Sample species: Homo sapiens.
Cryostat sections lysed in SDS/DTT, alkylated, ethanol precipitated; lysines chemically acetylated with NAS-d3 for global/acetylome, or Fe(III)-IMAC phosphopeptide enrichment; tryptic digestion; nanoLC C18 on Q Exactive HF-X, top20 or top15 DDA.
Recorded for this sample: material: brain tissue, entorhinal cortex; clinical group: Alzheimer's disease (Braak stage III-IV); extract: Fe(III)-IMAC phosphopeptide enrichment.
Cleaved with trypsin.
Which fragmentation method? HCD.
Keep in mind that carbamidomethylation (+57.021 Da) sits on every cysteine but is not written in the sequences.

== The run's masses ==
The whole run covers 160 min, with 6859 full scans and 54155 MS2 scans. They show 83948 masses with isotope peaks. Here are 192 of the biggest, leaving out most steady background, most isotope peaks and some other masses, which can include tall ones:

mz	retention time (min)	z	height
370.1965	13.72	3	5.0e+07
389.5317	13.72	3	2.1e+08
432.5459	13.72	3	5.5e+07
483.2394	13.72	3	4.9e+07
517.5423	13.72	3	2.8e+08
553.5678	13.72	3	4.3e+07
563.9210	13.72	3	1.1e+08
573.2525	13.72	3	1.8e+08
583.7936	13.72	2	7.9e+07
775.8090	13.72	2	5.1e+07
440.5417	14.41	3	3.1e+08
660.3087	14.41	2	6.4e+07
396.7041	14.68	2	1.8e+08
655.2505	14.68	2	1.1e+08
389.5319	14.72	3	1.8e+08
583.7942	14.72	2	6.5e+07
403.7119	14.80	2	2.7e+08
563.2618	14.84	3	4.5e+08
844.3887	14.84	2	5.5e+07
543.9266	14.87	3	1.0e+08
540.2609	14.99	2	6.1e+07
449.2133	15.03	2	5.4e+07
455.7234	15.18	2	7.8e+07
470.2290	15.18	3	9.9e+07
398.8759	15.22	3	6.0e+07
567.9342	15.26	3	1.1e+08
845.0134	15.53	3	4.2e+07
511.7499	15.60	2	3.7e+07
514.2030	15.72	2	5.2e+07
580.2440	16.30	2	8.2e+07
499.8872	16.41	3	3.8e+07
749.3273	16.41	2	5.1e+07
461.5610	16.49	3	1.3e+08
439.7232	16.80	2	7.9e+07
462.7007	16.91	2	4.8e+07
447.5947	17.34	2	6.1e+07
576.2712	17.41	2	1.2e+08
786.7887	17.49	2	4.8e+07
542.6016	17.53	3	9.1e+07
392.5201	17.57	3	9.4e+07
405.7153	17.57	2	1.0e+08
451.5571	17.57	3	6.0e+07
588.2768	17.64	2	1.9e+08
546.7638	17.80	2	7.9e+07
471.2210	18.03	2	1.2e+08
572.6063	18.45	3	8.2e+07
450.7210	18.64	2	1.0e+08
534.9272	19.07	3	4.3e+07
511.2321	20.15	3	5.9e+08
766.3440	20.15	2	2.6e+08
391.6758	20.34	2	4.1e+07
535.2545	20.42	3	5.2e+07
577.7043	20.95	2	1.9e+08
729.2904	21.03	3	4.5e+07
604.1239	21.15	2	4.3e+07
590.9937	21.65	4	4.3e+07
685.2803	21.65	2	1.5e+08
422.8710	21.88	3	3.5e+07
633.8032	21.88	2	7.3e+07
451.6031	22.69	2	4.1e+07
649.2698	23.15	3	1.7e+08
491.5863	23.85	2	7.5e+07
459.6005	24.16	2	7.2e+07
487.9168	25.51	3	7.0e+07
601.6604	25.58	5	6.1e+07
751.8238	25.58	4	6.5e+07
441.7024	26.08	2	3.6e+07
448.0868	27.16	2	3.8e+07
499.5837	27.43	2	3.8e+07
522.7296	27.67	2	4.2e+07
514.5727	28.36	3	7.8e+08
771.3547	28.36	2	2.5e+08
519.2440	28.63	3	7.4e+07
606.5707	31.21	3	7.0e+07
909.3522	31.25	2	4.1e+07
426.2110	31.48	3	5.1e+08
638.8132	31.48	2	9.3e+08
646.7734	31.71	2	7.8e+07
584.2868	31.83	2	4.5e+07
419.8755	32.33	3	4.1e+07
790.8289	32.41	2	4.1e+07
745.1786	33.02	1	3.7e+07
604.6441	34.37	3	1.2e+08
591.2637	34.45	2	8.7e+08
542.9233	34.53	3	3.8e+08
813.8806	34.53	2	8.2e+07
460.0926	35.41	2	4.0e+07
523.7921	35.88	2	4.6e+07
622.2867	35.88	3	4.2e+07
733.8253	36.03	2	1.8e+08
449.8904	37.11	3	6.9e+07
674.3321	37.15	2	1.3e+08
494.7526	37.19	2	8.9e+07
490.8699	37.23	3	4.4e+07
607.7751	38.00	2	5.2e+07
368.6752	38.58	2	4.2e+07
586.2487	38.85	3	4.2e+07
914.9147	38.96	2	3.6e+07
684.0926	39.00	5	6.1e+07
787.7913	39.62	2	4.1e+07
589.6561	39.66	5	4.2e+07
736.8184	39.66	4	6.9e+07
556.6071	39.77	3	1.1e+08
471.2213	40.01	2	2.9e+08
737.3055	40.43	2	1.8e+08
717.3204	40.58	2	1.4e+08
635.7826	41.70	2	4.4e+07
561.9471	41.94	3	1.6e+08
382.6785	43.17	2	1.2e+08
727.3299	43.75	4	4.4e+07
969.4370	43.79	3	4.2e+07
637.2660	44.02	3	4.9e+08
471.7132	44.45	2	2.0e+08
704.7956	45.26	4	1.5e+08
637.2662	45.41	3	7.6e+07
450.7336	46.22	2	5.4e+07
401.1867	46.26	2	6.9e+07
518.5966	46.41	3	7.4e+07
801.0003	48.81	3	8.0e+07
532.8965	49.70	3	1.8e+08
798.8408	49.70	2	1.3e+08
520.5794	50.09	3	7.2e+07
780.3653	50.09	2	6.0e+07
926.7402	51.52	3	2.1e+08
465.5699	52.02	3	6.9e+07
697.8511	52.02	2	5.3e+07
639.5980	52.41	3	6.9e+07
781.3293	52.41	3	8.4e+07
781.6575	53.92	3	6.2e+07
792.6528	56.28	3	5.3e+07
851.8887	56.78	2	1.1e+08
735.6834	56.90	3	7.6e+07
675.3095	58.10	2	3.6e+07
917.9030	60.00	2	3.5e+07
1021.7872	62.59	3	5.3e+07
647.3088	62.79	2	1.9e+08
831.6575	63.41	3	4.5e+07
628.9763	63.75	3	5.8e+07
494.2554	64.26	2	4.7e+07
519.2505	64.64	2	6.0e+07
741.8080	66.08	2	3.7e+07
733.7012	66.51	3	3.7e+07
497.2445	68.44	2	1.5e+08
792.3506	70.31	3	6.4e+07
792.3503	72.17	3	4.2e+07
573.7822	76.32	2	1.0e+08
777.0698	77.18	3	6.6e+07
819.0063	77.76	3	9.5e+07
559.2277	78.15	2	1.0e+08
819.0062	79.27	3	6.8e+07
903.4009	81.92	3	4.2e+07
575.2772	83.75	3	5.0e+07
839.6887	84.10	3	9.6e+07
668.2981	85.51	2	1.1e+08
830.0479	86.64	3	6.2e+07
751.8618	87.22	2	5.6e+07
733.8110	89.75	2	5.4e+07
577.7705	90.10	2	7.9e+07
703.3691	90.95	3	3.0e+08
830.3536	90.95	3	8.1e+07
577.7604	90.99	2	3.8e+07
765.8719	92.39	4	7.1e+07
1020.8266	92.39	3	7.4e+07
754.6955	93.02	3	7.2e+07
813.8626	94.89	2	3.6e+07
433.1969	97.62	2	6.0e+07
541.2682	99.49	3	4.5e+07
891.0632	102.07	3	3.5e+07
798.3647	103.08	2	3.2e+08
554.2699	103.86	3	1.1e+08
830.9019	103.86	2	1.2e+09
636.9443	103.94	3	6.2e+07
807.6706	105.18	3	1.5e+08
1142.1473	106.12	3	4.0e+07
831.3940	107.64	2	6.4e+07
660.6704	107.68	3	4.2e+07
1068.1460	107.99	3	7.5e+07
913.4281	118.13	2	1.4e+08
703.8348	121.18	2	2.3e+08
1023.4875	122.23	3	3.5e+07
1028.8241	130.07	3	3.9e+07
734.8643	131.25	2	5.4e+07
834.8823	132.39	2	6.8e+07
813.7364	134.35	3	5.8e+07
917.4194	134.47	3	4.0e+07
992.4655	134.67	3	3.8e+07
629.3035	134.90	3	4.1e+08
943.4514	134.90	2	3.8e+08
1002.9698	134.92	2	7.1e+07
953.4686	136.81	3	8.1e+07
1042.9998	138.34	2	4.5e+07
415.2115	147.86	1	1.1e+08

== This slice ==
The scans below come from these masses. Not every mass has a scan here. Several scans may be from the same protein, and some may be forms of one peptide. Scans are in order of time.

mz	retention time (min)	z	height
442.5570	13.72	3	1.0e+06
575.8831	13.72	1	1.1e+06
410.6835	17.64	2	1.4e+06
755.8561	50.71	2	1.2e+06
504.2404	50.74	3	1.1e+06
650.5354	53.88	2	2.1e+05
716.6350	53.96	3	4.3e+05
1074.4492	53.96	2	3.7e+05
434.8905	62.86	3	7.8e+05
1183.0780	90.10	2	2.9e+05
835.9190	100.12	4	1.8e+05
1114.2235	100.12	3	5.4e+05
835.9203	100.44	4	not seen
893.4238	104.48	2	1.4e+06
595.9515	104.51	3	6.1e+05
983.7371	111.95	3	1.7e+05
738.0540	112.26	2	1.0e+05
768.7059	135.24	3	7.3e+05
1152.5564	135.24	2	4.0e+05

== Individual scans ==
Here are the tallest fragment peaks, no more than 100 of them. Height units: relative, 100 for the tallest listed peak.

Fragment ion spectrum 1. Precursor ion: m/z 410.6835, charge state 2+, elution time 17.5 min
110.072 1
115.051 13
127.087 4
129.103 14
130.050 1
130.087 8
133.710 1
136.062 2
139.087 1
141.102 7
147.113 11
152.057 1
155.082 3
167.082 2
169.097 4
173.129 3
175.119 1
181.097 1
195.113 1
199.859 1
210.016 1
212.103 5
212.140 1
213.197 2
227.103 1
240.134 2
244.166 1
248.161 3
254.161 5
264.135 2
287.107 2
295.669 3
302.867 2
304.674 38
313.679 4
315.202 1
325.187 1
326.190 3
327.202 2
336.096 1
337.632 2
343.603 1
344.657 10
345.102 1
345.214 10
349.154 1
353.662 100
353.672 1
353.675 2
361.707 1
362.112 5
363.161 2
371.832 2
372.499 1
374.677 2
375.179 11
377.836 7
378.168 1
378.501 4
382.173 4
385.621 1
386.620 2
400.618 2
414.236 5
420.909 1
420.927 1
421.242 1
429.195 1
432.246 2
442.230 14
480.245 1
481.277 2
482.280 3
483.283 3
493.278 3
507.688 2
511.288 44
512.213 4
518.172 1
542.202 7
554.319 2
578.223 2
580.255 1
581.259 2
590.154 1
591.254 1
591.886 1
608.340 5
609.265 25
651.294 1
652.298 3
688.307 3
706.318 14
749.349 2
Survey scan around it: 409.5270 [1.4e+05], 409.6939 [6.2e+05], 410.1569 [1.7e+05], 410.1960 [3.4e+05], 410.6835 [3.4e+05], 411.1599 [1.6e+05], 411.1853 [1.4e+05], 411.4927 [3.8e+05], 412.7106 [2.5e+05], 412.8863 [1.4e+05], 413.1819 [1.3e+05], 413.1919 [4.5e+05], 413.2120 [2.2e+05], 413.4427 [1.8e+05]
Fragment annotation: y6^2 at 353.66, y5-98 at 511.29, y6-98^2 at 304.67, y5 at 609.27, y1-18 at 129.10, y6 at 706.32, b2 at 115.05, y1 at 147.11, y3 at 345.21, y6-18^2 at 344.66, y1-17 at 130.09, y4-98 at 414.24, int. PPS[+79.9663] at 362.11, y6-98 at 608.34, b3 at 212.10, y4 at 512.21, y7^2 at 382.17, int. GP-28 at 127.09, y6-18 at 688.31, int. GP at 155.08, y2 at 248.16, y3-18 at 327.20, y5-18 at 591.25, int. PP at 195.11
Likeliest peptide: GGPPS[+79.9663]PTK (0.99)

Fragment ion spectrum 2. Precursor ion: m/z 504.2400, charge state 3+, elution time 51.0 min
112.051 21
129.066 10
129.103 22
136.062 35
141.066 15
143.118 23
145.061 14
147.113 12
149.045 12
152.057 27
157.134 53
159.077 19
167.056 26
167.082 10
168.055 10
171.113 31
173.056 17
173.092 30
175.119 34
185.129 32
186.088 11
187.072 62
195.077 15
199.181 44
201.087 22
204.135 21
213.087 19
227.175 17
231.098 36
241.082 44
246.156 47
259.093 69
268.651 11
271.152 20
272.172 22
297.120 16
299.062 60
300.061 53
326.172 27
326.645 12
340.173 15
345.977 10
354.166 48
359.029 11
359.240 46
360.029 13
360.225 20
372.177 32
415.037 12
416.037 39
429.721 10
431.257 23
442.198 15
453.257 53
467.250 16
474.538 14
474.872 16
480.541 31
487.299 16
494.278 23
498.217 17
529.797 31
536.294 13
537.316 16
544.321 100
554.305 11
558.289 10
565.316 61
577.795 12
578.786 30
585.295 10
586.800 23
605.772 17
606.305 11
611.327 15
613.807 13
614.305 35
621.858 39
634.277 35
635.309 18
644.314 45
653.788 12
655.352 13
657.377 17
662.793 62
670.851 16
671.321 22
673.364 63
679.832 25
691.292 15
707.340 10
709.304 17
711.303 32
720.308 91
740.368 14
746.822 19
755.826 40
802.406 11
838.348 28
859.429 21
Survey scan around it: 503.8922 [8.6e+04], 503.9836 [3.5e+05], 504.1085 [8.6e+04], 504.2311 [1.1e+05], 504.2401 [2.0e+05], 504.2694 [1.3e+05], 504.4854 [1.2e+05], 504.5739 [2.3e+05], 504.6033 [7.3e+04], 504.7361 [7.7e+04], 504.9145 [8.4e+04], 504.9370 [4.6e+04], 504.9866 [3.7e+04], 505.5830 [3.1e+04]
Fragment annotation: y5 at 544.32, y6 at 673.36, b4-98 at 453.26, y2 at 246.16, y3 at 359.24, b5-18 at 634.28, y1 at 175.12, b7 at 838.35, y8 at 859.43, b2 at 271.15, b6 at 709.30, y4 at 487.30, b6-98 at 611.33, b3-98 at 340.17, b6-18 at 691.29, b7-98 at 740.37, y6-18 at 655.35, b5^2 at 326.65, b5-98 at 554.31, y7 at 802.41
Likeliest peptide: RNS[+79.9663]LTGEEGQLAR (0.99)

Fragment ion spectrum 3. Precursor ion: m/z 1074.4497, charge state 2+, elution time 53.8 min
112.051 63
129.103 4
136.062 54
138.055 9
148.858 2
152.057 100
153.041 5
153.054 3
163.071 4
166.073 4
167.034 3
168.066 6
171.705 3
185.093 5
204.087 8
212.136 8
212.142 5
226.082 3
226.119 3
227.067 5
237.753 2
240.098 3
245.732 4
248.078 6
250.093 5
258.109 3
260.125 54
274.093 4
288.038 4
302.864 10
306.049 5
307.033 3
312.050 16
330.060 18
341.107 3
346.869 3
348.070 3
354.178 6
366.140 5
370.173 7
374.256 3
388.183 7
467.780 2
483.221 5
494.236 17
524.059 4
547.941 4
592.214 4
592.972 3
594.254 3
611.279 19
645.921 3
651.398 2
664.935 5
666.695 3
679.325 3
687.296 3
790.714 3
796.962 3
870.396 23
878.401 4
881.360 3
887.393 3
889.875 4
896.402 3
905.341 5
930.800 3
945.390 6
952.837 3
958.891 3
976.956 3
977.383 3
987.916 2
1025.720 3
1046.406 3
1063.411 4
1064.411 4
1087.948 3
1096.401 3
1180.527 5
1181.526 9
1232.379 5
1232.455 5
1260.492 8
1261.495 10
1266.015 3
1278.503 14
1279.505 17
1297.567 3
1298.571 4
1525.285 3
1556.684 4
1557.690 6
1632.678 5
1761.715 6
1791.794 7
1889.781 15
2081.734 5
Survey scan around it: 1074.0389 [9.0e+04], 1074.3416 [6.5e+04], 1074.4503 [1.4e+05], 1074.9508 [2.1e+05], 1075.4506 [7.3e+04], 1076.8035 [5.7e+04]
Fragment annotation: y3 at 260.13, y8 at 870.40, int. PQQEQ at 611.28, b12 iso1 at 1279.51, b5-98 at 494.24, b12 at 1278.50, b12-18 iso1 at 1261.50, b12-18 at 1260.49, y4 at 388.18, y4-18 at 370.17, int. QPQ at 354.18, y15 iso1 at 1557.69, b12-98 at 1180.53, b10-98^2 at 483.22, b8 at 905.34, b5 at 592.21, b10 iso1 at 1064.41, y2 at 163.07, b10 at 1063.41, y15 at 1556.68, b9-98 at 878.40
Likeliest peptide: S[+79.9663]SHSLPSEASSQPQQEQPSG (0.65); else SSHS[+79.9663]LPSEASSQPQQEQPSG (0.15); else SS[+79.9663]HSLPSEASSQPQQEQPSG (0.05)

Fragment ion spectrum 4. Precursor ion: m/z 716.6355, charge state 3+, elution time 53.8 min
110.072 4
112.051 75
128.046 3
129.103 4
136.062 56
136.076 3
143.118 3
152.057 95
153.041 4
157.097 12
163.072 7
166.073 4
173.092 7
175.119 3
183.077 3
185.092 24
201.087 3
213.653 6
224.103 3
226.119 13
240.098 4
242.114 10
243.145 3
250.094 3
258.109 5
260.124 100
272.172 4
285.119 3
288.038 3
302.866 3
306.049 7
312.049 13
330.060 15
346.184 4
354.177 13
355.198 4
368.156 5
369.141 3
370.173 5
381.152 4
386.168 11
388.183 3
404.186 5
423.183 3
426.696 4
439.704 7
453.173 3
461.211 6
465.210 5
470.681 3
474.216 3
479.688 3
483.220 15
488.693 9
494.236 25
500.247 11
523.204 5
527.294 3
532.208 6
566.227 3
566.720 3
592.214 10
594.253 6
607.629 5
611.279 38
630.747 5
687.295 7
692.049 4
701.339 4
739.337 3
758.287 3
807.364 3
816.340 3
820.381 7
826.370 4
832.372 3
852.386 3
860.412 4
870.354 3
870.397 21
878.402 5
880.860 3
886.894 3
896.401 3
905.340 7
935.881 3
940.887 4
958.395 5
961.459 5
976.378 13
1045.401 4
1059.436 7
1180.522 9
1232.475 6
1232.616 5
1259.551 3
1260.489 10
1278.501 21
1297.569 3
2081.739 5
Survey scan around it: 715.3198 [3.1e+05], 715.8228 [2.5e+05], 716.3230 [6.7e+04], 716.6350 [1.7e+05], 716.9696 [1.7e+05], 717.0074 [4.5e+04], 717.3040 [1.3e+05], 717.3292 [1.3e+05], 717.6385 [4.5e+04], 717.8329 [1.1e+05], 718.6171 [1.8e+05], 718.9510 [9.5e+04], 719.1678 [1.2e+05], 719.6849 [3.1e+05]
Fragment annotation: y3 at 260.12, int. PQQEQ at 611.28, b5-98 at 494.24, y8 at 870.40, b12 at 1278.50, b10-98^2 at 483.22, int. QPQ at 354.18, b9 at 976.38, int. QQE at 386.17, b5 at 592.21, b12-18 at 1260.49, y3-18 at 242.11, b12-98 at 1180.52, b9^2 at 488.69, b8 at 905.34, y2 at 163.07, b9-98^2 at 439.70, b10^2 at 532.21, b12-18^2 at 630.75, b9-98 at 878.40, int. QQE-18 at 368.16, b10-18^2 at 523.20, y4-18 at 370.17, b8-98^2 at 404.19, b10-18 at 1045.40, H immonium at 110.07, b4-98 at 381.15, b11-18^2 at 566.72, b16^2 at 880.86, b8-98 at 807.36, b8^2 at 453.17, b9-18^2 at 479.69, b15^2 at 816.34, y4 at 388.18, y8-18 at 852.39, b17-18^2 at 935.88, b7-18 at 758.29
Likeliest peptide: SSHS[+79.9663]LPSEASSQPQQEQPSG (0.55); else SS[+79.9663]HSLPSEASSQPQQEQPSG (0.20); else S[+79.9663]SHSLPSEASSQPQQEQPSG (0.20)

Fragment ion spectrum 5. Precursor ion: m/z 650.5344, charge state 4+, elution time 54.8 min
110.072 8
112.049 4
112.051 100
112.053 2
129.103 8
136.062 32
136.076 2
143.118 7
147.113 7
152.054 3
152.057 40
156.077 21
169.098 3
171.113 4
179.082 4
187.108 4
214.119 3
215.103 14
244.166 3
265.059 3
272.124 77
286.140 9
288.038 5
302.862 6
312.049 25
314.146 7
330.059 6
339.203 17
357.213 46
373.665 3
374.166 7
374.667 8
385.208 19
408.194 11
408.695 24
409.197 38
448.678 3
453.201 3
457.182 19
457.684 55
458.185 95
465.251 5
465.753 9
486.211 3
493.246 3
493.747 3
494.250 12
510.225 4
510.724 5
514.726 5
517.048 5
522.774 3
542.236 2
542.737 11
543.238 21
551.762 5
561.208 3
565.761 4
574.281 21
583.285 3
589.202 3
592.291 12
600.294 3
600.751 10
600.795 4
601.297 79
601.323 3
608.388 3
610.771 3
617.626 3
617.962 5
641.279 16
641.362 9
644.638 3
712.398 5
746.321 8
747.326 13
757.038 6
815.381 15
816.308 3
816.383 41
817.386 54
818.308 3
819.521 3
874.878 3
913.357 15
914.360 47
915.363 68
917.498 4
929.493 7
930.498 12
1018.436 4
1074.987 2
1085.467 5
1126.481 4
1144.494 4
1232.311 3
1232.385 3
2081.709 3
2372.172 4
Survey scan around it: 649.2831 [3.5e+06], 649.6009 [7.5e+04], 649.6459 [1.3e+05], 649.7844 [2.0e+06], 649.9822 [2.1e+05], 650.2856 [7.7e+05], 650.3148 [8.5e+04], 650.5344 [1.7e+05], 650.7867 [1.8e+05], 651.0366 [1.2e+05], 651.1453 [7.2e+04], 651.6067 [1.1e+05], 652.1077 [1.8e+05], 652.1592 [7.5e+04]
Fragment annotation: no ion series assigned
Likeliest peptide: not identified

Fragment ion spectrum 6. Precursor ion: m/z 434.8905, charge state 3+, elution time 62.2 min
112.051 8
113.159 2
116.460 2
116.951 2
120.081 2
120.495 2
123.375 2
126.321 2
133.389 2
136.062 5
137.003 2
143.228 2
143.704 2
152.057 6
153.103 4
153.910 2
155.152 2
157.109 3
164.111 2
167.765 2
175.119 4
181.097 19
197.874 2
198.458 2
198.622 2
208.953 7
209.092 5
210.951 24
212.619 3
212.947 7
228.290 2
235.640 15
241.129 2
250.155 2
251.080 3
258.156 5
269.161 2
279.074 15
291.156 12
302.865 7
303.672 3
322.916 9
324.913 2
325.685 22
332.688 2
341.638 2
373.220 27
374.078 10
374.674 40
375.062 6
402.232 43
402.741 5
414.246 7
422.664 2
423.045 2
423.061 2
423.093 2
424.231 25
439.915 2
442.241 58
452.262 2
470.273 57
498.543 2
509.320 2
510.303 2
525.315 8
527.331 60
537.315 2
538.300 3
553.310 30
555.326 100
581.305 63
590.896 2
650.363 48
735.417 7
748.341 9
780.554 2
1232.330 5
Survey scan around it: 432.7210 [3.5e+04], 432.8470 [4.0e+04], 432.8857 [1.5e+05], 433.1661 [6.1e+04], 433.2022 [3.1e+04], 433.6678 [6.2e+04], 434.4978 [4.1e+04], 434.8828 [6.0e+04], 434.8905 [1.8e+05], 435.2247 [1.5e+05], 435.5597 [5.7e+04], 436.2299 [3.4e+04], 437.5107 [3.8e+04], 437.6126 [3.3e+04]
Fragment annotation: no ion series assigned
Likeliest peptide: not identified

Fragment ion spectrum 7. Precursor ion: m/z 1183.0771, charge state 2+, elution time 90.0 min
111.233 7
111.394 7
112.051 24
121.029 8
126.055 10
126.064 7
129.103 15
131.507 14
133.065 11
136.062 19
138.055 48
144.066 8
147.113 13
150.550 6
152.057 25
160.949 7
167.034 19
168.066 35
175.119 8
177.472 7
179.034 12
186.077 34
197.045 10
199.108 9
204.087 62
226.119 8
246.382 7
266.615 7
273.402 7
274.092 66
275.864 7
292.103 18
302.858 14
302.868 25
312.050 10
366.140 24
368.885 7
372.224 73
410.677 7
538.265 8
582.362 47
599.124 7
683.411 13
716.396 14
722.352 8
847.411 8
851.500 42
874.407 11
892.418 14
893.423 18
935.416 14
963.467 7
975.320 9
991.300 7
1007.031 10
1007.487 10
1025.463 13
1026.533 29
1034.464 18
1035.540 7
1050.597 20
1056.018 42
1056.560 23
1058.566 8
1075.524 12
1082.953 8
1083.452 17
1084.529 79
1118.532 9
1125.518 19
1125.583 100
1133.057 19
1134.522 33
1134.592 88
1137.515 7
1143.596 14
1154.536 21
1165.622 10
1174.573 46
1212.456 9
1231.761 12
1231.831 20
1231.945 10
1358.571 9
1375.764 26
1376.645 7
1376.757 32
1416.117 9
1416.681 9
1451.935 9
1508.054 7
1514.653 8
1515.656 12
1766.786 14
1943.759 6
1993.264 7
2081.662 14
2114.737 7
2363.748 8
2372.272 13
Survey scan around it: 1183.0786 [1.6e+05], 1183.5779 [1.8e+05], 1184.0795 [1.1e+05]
Fragment annotation: y3 at 372.22, y5 at 582.36, parent-17^2 at 1174.57, y8 at 851.50, y13 iso1 at 1376.76, y13 at 1375.76, y10 at 1050.60, y1-18 at 129.10, b10-98 at 892.42, y6 at 683.41, y1 at 147.11, b15 iso1 at 1515.66, y11 at 1165.62, b15-98 at 1416.68, b2 at 199.11, b15 at 1514.65
Likeliest peptide: TPGPPSAQSS[+79.9663]PIDAQPATPLPQK (0.50); else TPGPPSAQS[+79.9663]SPIDAQPATPLPQK (0.30); else T[+79.9663]PGPPSAQSSPIDAQPATPLPQK (0.05)

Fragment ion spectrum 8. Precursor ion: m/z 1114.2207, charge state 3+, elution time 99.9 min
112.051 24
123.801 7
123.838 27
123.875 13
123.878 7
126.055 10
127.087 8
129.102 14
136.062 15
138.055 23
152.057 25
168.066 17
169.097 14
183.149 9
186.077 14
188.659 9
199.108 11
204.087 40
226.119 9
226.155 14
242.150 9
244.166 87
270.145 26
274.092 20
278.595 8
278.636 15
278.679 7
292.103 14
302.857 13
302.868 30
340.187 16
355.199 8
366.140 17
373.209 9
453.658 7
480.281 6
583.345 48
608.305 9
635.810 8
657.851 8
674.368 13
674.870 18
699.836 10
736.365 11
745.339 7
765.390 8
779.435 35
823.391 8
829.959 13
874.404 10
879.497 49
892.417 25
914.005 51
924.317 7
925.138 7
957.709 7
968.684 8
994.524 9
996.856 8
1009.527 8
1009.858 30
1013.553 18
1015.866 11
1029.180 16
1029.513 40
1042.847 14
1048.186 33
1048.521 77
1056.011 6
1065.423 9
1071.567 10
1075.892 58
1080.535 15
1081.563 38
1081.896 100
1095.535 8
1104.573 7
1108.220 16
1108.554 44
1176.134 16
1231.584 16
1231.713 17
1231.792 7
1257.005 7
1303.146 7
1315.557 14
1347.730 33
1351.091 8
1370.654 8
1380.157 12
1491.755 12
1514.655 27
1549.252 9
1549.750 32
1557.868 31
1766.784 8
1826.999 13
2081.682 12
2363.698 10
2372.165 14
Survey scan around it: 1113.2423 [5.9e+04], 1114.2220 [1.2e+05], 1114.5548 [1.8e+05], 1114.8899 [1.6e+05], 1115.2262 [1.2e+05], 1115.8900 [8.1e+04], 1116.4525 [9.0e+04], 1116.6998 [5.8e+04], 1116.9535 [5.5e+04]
Fragment annotation: parent-98^3 iso1 at 1081.90, y2 at 244.17, y30^3 iso1 at 1048.52, y17^2 at 914.01, y8 at 879.50, y5 at 583.35, parent-17^3 at 1108.55, y29^3 iso1 at 1029.51, parent-98^3 at 1081.56, y14^2 at 779.44, y30^3 at 1048.19, y12 at 1347.73, b30^2 iso1 at 1549.75, y14 at 1557.87, b15 at 1514.66, int. PAT at 270.15, b10-98 at 892.42, y12^2 iso1 at 674.87, y19^2 at 1013.55, y22^2 at 1176.13, parent-18^3 at 1108.22, b24^2 at 1231.58, y29^3 at 1029.18, int. PLE at 340.19, y31^3 at 1080.54, b13 at 1315.56, y1-18 at 129.10, y2-18 at 226.16, y17 at 1827.00, y12^2 at 674.37, y15^2 at 829.96, b8 at 736.37, b2 at 199.11, y9 at 994.52, b30^2 at 1549.25, b7 at 608.31, y3 at 373.21, b9 at 823.39, b27-18^2 at 1370.65, y3-18 at 355.20, y24^2 at 1303.15, int. PATPL at 480.28
Likeliest peptide: TPGPPSAQSS[+79.9663]PIDAQPATPLPQKDPAQPLEPK (0.85)

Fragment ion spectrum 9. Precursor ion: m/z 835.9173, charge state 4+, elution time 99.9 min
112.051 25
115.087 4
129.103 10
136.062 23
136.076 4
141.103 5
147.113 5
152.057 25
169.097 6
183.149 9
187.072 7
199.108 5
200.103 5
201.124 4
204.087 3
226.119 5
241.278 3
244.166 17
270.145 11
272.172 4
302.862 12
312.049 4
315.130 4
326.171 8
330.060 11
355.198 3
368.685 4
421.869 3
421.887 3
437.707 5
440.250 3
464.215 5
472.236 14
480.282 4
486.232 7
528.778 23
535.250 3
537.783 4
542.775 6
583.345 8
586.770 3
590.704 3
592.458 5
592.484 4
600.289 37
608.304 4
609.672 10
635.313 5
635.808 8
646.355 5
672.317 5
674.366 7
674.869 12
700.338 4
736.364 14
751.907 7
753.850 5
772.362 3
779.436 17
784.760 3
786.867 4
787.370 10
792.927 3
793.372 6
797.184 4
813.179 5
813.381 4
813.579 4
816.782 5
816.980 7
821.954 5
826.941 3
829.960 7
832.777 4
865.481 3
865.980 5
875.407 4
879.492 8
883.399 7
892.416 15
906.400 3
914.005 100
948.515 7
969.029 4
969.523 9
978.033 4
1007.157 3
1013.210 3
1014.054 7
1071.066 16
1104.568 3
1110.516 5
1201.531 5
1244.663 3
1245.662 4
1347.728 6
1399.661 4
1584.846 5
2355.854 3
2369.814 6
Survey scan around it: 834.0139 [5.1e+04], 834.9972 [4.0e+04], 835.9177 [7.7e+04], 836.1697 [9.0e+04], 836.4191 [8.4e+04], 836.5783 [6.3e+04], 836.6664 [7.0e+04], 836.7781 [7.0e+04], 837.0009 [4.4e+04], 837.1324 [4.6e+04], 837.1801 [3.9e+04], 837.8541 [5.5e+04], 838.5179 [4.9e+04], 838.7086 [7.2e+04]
The same neutral mass as scan 8, at another charge and at about the same time. Shared peaks include scan 8's y2, y5, y8, y12, y12^2, y14^2, y15^2 and y17^2.
Fragment annotation: y17^2 at 914.01, y14^2 at 779.44, y2 at 244.17, y20^2 at 1071.07, b10-98 at 892.42, b8 at 736.36, int. PAT at 270.15, y17^3 at 609.67, y1-18 at 129.10, y18-17^2 at 969.52, y5 at 583.35, int. PID at 326.17, y8 at 879.49, y15^2 at 829.96, y12^2 at 674.37, y12 at 1347.73, y1 at 147.11, b2 at 199.11, y16^2 iso1 at 865.98, b7 at 608.30, y18^2 at 978.03, int. PATPL at 480.28, y18-18^2 at 969.03, int. DAQ at 315.13, y16^2 at 865.48, y8^2 at 440.25, y3-18 at 355.20
Likeliest peptide: TPGPPSAQSS[+79.9663]PIDAQPATPLPQKDPAQPLEPK (0.75); else TPGPPSAQS[+79.9663]SPIDAQPATPLPQKDPAQPLEPK (0.15)

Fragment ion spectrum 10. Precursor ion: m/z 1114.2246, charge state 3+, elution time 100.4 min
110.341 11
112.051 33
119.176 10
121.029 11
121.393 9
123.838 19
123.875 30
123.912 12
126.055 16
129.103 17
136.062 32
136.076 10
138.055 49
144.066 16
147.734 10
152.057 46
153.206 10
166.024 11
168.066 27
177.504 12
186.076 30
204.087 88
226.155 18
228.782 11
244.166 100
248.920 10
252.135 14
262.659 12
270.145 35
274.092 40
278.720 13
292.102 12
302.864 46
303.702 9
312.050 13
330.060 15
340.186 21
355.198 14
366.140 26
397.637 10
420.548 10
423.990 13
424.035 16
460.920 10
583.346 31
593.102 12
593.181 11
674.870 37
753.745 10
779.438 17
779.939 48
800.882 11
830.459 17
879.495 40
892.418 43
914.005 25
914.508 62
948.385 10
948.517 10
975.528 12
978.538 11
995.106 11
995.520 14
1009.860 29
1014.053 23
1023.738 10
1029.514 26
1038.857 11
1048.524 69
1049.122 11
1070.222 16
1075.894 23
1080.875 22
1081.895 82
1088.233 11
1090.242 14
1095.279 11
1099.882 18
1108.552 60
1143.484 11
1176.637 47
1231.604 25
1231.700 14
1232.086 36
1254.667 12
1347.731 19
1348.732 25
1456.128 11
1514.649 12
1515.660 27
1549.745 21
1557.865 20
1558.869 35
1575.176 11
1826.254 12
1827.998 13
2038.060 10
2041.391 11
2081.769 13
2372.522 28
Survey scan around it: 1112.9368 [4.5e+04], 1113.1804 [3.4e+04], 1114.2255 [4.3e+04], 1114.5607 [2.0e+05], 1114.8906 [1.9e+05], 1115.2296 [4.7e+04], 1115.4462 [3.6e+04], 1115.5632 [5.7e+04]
Fragment annotation: y2 at 244.17, parent-17^3 at 1108.55, b10-98 at 892.42, y8 at 879.50, y14 iso1 at 1558.87, y5 at 583.35, y12 iso1 at 1348.73, y17^2 at 914.01, y14 at 1557.87, y12 at 1347.73, y2-18 at 226.16, y14^2 at 779.44, y1-18 at 129.10, y3-18 at 355.20, b15 at 1514.65
Likeliest peptide: TPGPPSAQSS[+79.9663]PIDAQPATPLPQKDPAQPLEPK (0.20); else T[+79.9663]PGPPSAQSSPIDAQPATPLPQKDPAQPLEPK (0.20); else TPGPPSAQS[+79.9663]SPIDAQPATPLPQKDPAQPLEPK (0.15)

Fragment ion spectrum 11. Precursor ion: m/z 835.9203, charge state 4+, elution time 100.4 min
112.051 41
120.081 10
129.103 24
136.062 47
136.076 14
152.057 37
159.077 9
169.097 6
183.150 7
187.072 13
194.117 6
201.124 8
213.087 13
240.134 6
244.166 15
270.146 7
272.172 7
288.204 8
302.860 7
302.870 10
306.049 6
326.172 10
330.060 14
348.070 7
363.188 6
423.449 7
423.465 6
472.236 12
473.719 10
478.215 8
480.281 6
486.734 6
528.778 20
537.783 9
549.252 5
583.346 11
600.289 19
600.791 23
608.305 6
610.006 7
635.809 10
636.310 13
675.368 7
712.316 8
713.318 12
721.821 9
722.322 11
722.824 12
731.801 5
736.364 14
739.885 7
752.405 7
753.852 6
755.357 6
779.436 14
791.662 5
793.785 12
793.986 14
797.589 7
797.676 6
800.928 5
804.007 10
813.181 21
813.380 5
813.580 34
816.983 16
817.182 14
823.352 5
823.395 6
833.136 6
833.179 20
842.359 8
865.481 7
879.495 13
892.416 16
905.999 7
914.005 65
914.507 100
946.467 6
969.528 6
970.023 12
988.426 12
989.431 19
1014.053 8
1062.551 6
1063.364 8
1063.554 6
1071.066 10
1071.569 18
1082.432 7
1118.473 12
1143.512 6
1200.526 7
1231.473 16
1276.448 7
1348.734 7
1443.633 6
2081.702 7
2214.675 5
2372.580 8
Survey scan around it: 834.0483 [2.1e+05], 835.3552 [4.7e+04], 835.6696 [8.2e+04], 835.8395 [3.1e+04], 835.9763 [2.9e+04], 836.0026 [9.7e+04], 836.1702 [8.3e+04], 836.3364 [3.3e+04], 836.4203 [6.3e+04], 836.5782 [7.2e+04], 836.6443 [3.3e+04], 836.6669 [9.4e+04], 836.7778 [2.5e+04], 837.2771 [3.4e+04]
Same neutral mass as scan 8, at another charge. Recurring here: that scan's b7, b8, b9, y2, y5, y8, y14^2 and y17^2.
Fragment annotation: y17^2 iso1 at 914.51, y17^2 at 914.01, y1-18 at 129.10, y20^2 iso1 at 1071.57, b10-98 at 892.42, y2 at 244.17, y14^2 at 779.44, b8 at 736.36, y8 at 879.50, y18-17^2 iso1 at 970.02, y5 at 583.35, y20^2 at 1071.07, b12 at 1200.53, y16^2 at 865.48, b7 at 608.31, b9 at 823.40, y20-17^2 at 1062.55, y18-17^2 at 969.53
Likeliest peptide: TPGPPSAQSS[+79.9663]PIDAQPATPLPQKDPAQPLEPK (0.85)

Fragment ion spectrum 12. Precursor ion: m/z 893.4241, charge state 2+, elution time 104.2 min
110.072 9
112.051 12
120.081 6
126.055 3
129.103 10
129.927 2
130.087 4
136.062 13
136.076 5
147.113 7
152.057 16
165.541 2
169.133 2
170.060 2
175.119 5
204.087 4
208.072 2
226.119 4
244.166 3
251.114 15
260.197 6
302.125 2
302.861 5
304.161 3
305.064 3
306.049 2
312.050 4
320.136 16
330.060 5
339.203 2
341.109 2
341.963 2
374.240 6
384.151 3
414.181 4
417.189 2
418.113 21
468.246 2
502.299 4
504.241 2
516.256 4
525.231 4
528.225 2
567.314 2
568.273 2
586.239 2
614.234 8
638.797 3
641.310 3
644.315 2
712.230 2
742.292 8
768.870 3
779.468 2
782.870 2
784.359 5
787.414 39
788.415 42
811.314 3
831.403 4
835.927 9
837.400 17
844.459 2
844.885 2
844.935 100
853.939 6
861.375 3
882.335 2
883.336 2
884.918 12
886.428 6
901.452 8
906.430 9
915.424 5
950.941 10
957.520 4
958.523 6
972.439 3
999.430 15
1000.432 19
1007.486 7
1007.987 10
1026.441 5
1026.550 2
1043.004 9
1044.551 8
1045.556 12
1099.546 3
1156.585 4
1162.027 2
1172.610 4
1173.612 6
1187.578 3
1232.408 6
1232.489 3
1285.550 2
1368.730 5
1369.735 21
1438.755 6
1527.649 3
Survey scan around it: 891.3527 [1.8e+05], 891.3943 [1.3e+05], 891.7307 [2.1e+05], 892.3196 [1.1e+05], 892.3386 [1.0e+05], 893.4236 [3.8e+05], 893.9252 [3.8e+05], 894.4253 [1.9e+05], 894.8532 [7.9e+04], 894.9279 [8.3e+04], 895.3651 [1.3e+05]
Fragment annotation: y7 at 787.41, b3 at 418.11, b3-98 at 320.14, b2 at 251.11, b9 at 999.43, y1-18 at 129.10, H immonium at 110.07, b5 at 614.23, b9-98 at 901.45, b6 at 742.29, y10 at 1044.55, y1 at 147.11, y3 at 374.24, y2 at 260.20, y13 at 1368.73, y1-17 at 130.09, y11 at 1172.61, int. PGMQ at 414.18, b5-98 at 516.26, y9 at 957.52, y4 at 502.30, int. PGMQNL at 641.31, b7-18 at 811.31, a5 at 586.24, y10-18 at 1026.55, b4-98 at 417.19, int. PGMQN at 528.23, b6-98 at 644.32
Likeliest peptide: [+42.0106]-AHS[+79.9663]PVQSGLPGMQNLK (0.99)

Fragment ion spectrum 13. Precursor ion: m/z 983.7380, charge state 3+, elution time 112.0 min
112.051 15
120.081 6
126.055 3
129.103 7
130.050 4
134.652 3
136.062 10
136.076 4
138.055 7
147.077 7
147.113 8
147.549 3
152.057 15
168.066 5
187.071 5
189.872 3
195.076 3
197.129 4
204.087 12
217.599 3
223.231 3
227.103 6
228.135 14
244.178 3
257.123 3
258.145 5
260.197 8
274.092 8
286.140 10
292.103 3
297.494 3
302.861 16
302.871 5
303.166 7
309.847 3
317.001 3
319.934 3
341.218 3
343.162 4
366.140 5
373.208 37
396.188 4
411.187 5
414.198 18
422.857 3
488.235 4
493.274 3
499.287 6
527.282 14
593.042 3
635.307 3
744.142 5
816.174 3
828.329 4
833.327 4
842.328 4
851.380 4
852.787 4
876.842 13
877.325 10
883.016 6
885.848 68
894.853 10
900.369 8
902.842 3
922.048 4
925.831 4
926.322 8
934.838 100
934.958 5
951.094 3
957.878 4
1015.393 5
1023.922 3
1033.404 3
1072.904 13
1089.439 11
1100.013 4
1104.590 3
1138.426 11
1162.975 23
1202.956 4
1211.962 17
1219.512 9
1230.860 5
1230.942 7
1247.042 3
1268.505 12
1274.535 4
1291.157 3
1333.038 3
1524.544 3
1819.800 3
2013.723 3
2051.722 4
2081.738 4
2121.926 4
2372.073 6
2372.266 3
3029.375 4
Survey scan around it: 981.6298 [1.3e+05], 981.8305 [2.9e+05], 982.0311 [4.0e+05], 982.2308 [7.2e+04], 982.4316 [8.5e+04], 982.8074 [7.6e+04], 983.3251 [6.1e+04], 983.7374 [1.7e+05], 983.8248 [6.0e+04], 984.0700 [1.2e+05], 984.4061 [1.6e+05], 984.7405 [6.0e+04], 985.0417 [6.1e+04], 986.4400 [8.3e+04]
Fragment annotation: y3 at 373.21, y20-98^2 at 1162.98, b4 at 414.20, y20^2 at 1211.96, b5 at 527.28, y18^2 at 1072.90, y21^2 at 1268.51, y19-98^2 at 1089.44, y19^2 at 1138.43, b3 at 286.14, y1 at 147.11, y15^2 at 900.37, y1-18 at 129.10, a5 at 499.29, F immonium at 120.08, a3 at 258.15, y17^2 at 1015.39, b2 at 187.07, y7 at 851.38, b4-18 at 396.19, y20-18^2 at 1202.96, int. DVQ at 343.16, y16^2 at 957.88, y4 at 488.24, Y immonium at 136.08, y18-98^2 at 1023.92, int. VQL at 341.22
Likeliest peptide: ADVQLFMDDDSYSHHS[+79.9663]GLEYADPEK (0.65); else ADVQLFMDDDSYS[+79.9663]HHSGLEYADPEK (0.30)

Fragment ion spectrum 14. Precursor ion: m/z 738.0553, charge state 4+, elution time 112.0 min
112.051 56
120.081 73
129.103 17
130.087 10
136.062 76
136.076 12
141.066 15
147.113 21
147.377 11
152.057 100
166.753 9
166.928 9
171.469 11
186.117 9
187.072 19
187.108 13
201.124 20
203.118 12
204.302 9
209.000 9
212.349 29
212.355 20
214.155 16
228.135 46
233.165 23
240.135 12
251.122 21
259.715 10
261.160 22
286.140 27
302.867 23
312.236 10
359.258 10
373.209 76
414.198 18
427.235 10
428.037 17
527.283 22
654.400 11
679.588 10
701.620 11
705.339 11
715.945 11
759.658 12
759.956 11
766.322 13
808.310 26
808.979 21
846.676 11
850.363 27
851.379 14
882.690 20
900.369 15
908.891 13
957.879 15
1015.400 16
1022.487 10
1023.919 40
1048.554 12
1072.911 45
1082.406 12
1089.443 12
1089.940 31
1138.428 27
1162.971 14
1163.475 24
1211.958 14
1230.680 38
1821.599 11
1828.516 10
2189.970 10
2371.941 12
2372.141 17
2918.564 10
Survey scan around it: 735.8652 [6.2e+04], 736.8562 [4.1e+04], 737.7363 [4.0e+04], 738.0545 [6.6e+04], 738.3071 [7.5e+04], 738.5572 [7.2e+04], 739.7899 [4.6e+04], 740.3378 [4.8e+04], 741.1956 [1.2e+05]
Fragment annotation: y3 at 373.21, F immonium at 120.08, y18^2 at 1072.91, y18-98^2 at 1023.92, b3 at 286.14, y19^2 at 1138.43, y20^3 at 808.31, y20-98^2 iso1 at 1163.48, b5 at 527.28, y1 at 147.11, b2 at 187.07, b4 at 414.20, y1-18 at 129.10, y17^2 at 1015.40, y16^2 at 957.88, y15^2 at 900.37, y20^2 at 1211.96, y7 at 851.38, y20-98^2 at 1162.97, y3^2 at 187.11, y13-18^2 at 766.32, y16-98^2 at 908.89, y19-98^2 at 1089.44, Y immonium at 136.08, y1-17 at 130.09
Likeliest peptide: ADVQLFMDDDSYSHHS[+79.9663]GLEYADPEK (0.40); else ADVQLFMDDDSYS[+79.9663]HHSGLEYADPEK (0.30); else ADVQLFMDDDS[+79.9663]YSHHSGLEYADPEK (0.25)

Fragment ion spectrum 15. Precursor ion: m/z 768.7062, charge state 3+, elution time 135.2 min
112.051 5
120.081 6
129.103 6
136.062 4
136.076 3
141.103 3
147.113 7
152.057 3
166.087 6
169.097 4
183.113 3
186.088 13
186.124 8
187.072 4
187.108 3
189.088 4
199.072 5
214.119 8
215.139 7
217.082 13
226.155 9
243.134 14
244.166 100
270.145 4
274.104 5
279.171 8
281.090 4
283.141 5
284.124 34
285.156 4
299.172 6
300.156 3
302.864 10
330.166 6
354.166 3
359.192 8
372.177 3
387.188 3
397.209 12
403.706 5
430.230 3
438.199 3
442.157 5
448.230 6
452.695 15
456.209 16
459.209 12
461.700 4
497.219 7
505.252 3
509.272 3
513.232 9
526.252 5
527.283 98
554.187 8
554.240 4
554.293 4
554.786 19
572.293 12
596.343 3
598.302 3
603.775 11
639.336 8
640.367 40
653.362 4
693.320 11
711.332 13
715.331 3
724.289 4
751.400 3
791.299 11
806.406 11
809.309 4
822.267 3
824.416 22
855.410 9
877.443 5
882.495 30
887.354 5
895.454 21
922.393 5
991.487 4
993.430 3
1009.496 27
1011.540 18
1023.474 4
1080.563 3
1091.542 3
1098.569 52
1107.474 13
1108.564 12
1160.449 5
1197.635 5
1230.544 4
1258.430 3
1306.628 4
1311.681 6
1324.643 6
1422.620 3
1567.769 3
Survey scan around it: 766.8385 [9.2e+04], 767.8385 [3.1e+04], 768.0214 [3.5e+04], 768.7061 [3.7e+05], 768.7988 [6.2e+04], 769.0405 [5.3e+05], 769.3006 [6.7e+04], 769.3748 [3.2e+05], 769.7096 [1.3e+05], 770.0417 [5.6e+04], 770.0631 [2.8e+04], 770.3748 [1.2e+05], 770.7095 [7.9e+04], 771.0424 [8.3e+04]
Fragment annotation: y2 at 244.17, y5 at 527.28, y10 at 1098.57, y6 at 640.37, int. EGP at 284.12, y8 at 882.50, b11-98 at 1009.50, b9-98 at 824.42, b10-98 at 895.45, y9 at 1011.54, b5-98 at 456.21, int. EL at 243.13, b8-98 at 711.33, int. SE at 217.08, b11 at 1107.47, int. AN at 186.09, b12-98 at 1108.56, int. LPAD at 397.21, int. SELE at 459.21, b8-18 at 791.30, y2-18 at 226.16, b6-98 at 513.23, b5 at 554.19, int. NV-28 at 186.12, y3 at 359.19, int. NV at 214.12, y1 at 147.11, int. TL at 215.14, y1-18 at 129.10, b14-98 at 1324.64, y12 at 1311.68, int. LAN at 299.17, int. SEL at 330.17, b9 at 922.39, int. SGE at 274.10, int. SE-18 at 199.07, y11 at 1197.64, int. PA at 169.10, int. SE-28 at 189.09, b8 at 809.31, int. ANV at 285.16, b3-98 at 270.15, int. GE at 187.07, b2 at 281.09, b2-98 at 183.11, b10 at 993.43, int. VS at 187.11, y7-18 at 751.40, int. PA-28 at 141.10, int. ELE at 372.18, y10-18 at 1080.56, y4 at 430.23, int. PTLANV at 596.34, b14 at 1422.62, int. ELE-18 at 354.17, y5-18 at 509.27
Likeliest peptide: LS[+79.9663]SGEGPTLANVSELELPADPK (0.85); else LSS[+79.9663]GEGPTLANVSELELPADPK (0.10)

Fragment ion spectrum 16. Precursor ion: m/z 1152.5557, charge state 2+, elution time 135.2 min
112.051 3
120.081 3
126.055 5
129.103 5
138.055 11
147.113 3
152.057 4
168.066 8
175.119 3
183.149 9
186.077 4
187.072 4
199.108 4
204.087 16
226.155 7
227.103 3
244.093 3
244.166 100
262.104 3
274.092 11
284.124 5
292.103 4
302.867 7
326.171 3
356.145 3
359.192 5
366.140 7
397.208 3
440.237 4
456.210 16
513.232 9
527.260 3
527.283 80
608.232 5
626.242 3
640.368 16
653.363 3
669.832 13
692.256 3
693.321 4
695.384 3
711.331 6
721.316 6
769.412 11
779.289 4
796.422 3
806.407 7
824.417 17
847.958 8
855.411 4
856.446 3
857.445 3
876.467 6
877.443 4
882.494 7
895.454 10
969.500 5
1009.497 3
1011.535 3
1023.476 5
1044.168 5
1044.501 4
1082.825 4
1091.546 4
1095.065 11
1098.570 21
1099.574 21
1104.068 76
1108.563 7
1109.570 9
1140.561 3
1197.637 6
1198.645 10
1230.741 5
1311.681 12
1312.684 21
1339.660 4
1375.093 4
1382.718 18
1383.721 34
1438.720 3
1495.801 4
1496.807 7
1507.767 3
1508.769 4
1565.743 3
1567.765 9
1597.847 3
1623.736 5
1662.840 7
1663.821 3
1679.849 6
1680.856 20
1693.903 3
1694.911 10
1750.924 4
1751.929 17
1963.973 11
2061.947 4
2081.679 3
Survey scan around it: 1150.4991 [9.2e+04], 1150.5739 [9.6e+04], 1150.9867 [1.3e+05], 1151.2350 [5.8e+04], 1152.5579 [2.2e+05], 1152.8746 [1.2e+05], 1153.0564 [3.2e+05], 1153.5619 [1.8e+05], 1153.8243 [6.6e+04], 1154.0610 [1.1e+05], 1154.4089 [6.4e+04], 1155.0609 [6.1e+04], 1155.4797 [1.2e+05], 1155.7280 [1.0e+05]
The same neutral mass as scan 15, at another charge and at about the same time. A modification may sit on another residue here, which would move the fragments between the two sites. Shared peaks include that scan's y3, y5, y6, y8, y9, y10, y11 and y12.
Fragment annotation: y2 at 244.17, y5 at 527.28, y10 iso1 at 1099.57, y10 at 1098.57, y13 at 1382.72, b9-98 at 824.42, y6 at 640.37, b5-98 at 456.21, y12 at 1311.68, y7 at 769.41, b10-98 at 895.45, b6-98 at 513.23, b12-98 iso1 at 1109.57, b12-98 at 1108.56, y2-18 at 226.16, y8 at 882.49, b8-98 at 711.33, b17-98 at 1679.85, y11 at 1197.64, y1-18 at 129.10, y3 at 359.19, int. EGP at 284.12, y17 at 1750.92, y14 at 1495.80, y9 at 1011.54, y1 at 147.11, b11-98 at 1009.50, int. LPAD at 397.21, int. GEG at 244.09, y16 at 1693.90
Likeliest peptide: LSS[+79.9663]GEGPTLANVSELELPADPK (0.50); else LS[+79.9663]SGEGPTLANVSELELPADPK (0.45)

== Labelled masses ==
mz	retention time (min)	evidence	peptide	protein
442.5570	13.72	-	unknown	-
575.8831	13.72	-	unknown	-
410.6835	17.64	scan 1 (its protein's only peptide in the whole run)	GGPPS[+79.9663]PTK	MAGI3 (rests on one peptide)
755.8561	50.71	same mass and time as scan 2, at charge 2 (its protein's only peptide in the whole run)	RNS[+79.9663]LTGEEGQLAR	SGPP1 (rests on one peptide)
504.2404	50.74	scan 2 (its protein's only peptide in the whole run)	RNS[+79.9663]LTGEEGQLAR	SGPP1 (rests on one peptide)
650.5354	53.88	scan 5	unknown	-
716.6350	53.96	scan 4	SSHS[+79.9663]LPSEASSQPQQEQPSG (site uncertain)	a variant or close relative of SYNJ1
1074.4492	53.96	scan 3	S[+79.9663]SHSLPSEASSQPQQEQPSG (site uncertain)	a variant or close relative of SYNJ1
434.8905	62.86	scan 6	unknown	-
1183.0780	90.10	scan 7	TPGPPSAQSS[+79.9663]PIDAQPATPLPQK (site uncertain)	SYNJ1
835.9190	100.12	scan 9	TPGPPSAQSS[+79.9663]PIDAQPATPLPQKDPAQPLEPK (site uncertain)	SYNJ1
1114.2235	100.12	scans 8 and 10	TPGPPSAQSS[+79.9663]PIDAQPATPLPQKDPAQPLEPK	SYNJ1
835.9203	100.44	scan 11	TPGPPSAQSS[+79.9663]PIDAQPATPLPQKDPAQPLEPK	SYNJ1
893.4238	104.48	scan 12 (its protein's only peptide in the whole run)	[+42.0106]-AHS[+79.9663]PVQSGLPGMQNLK	STK24 (rests on one peptide)
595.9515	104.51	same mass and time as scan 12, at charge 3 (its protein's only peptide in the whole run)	[+42.0106]-AHS[+79.9663]PVQSGLPGMQNLK	STK24 (rests on one peptide)
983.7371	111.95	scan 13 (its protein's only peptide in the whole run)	ADVQLFMDDDSYSHHS[+79.9663]GLEYADPEK (site uncertain)	CAV2 (rests on one peptide)
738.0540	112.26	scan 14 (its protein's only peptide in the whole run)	ADVQLFMDDDSYSHHS[+79.9663]GLEYADPEK (site uncertain)	CAV2 (rests on one peptide)
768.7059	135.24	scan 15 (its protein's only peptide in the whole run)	LS[+79.9663]SGEGPTLANVSELELPADPK (site uncertain)	FGFR3 (rests on one peptide)
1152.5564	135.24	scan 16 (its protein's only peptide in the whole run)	LSS[+79.9663]GEGPTLANVSELELPADPK (site uncertain)	FGFR3 (rests on one peptide)

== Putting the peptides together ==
- Scans 3, 4, 7, 8, 9 and 11: 3 peptides of Synaptojanin-1 (SYNJ1, O43426) or of its close relatives. Scan 10 may belong here too.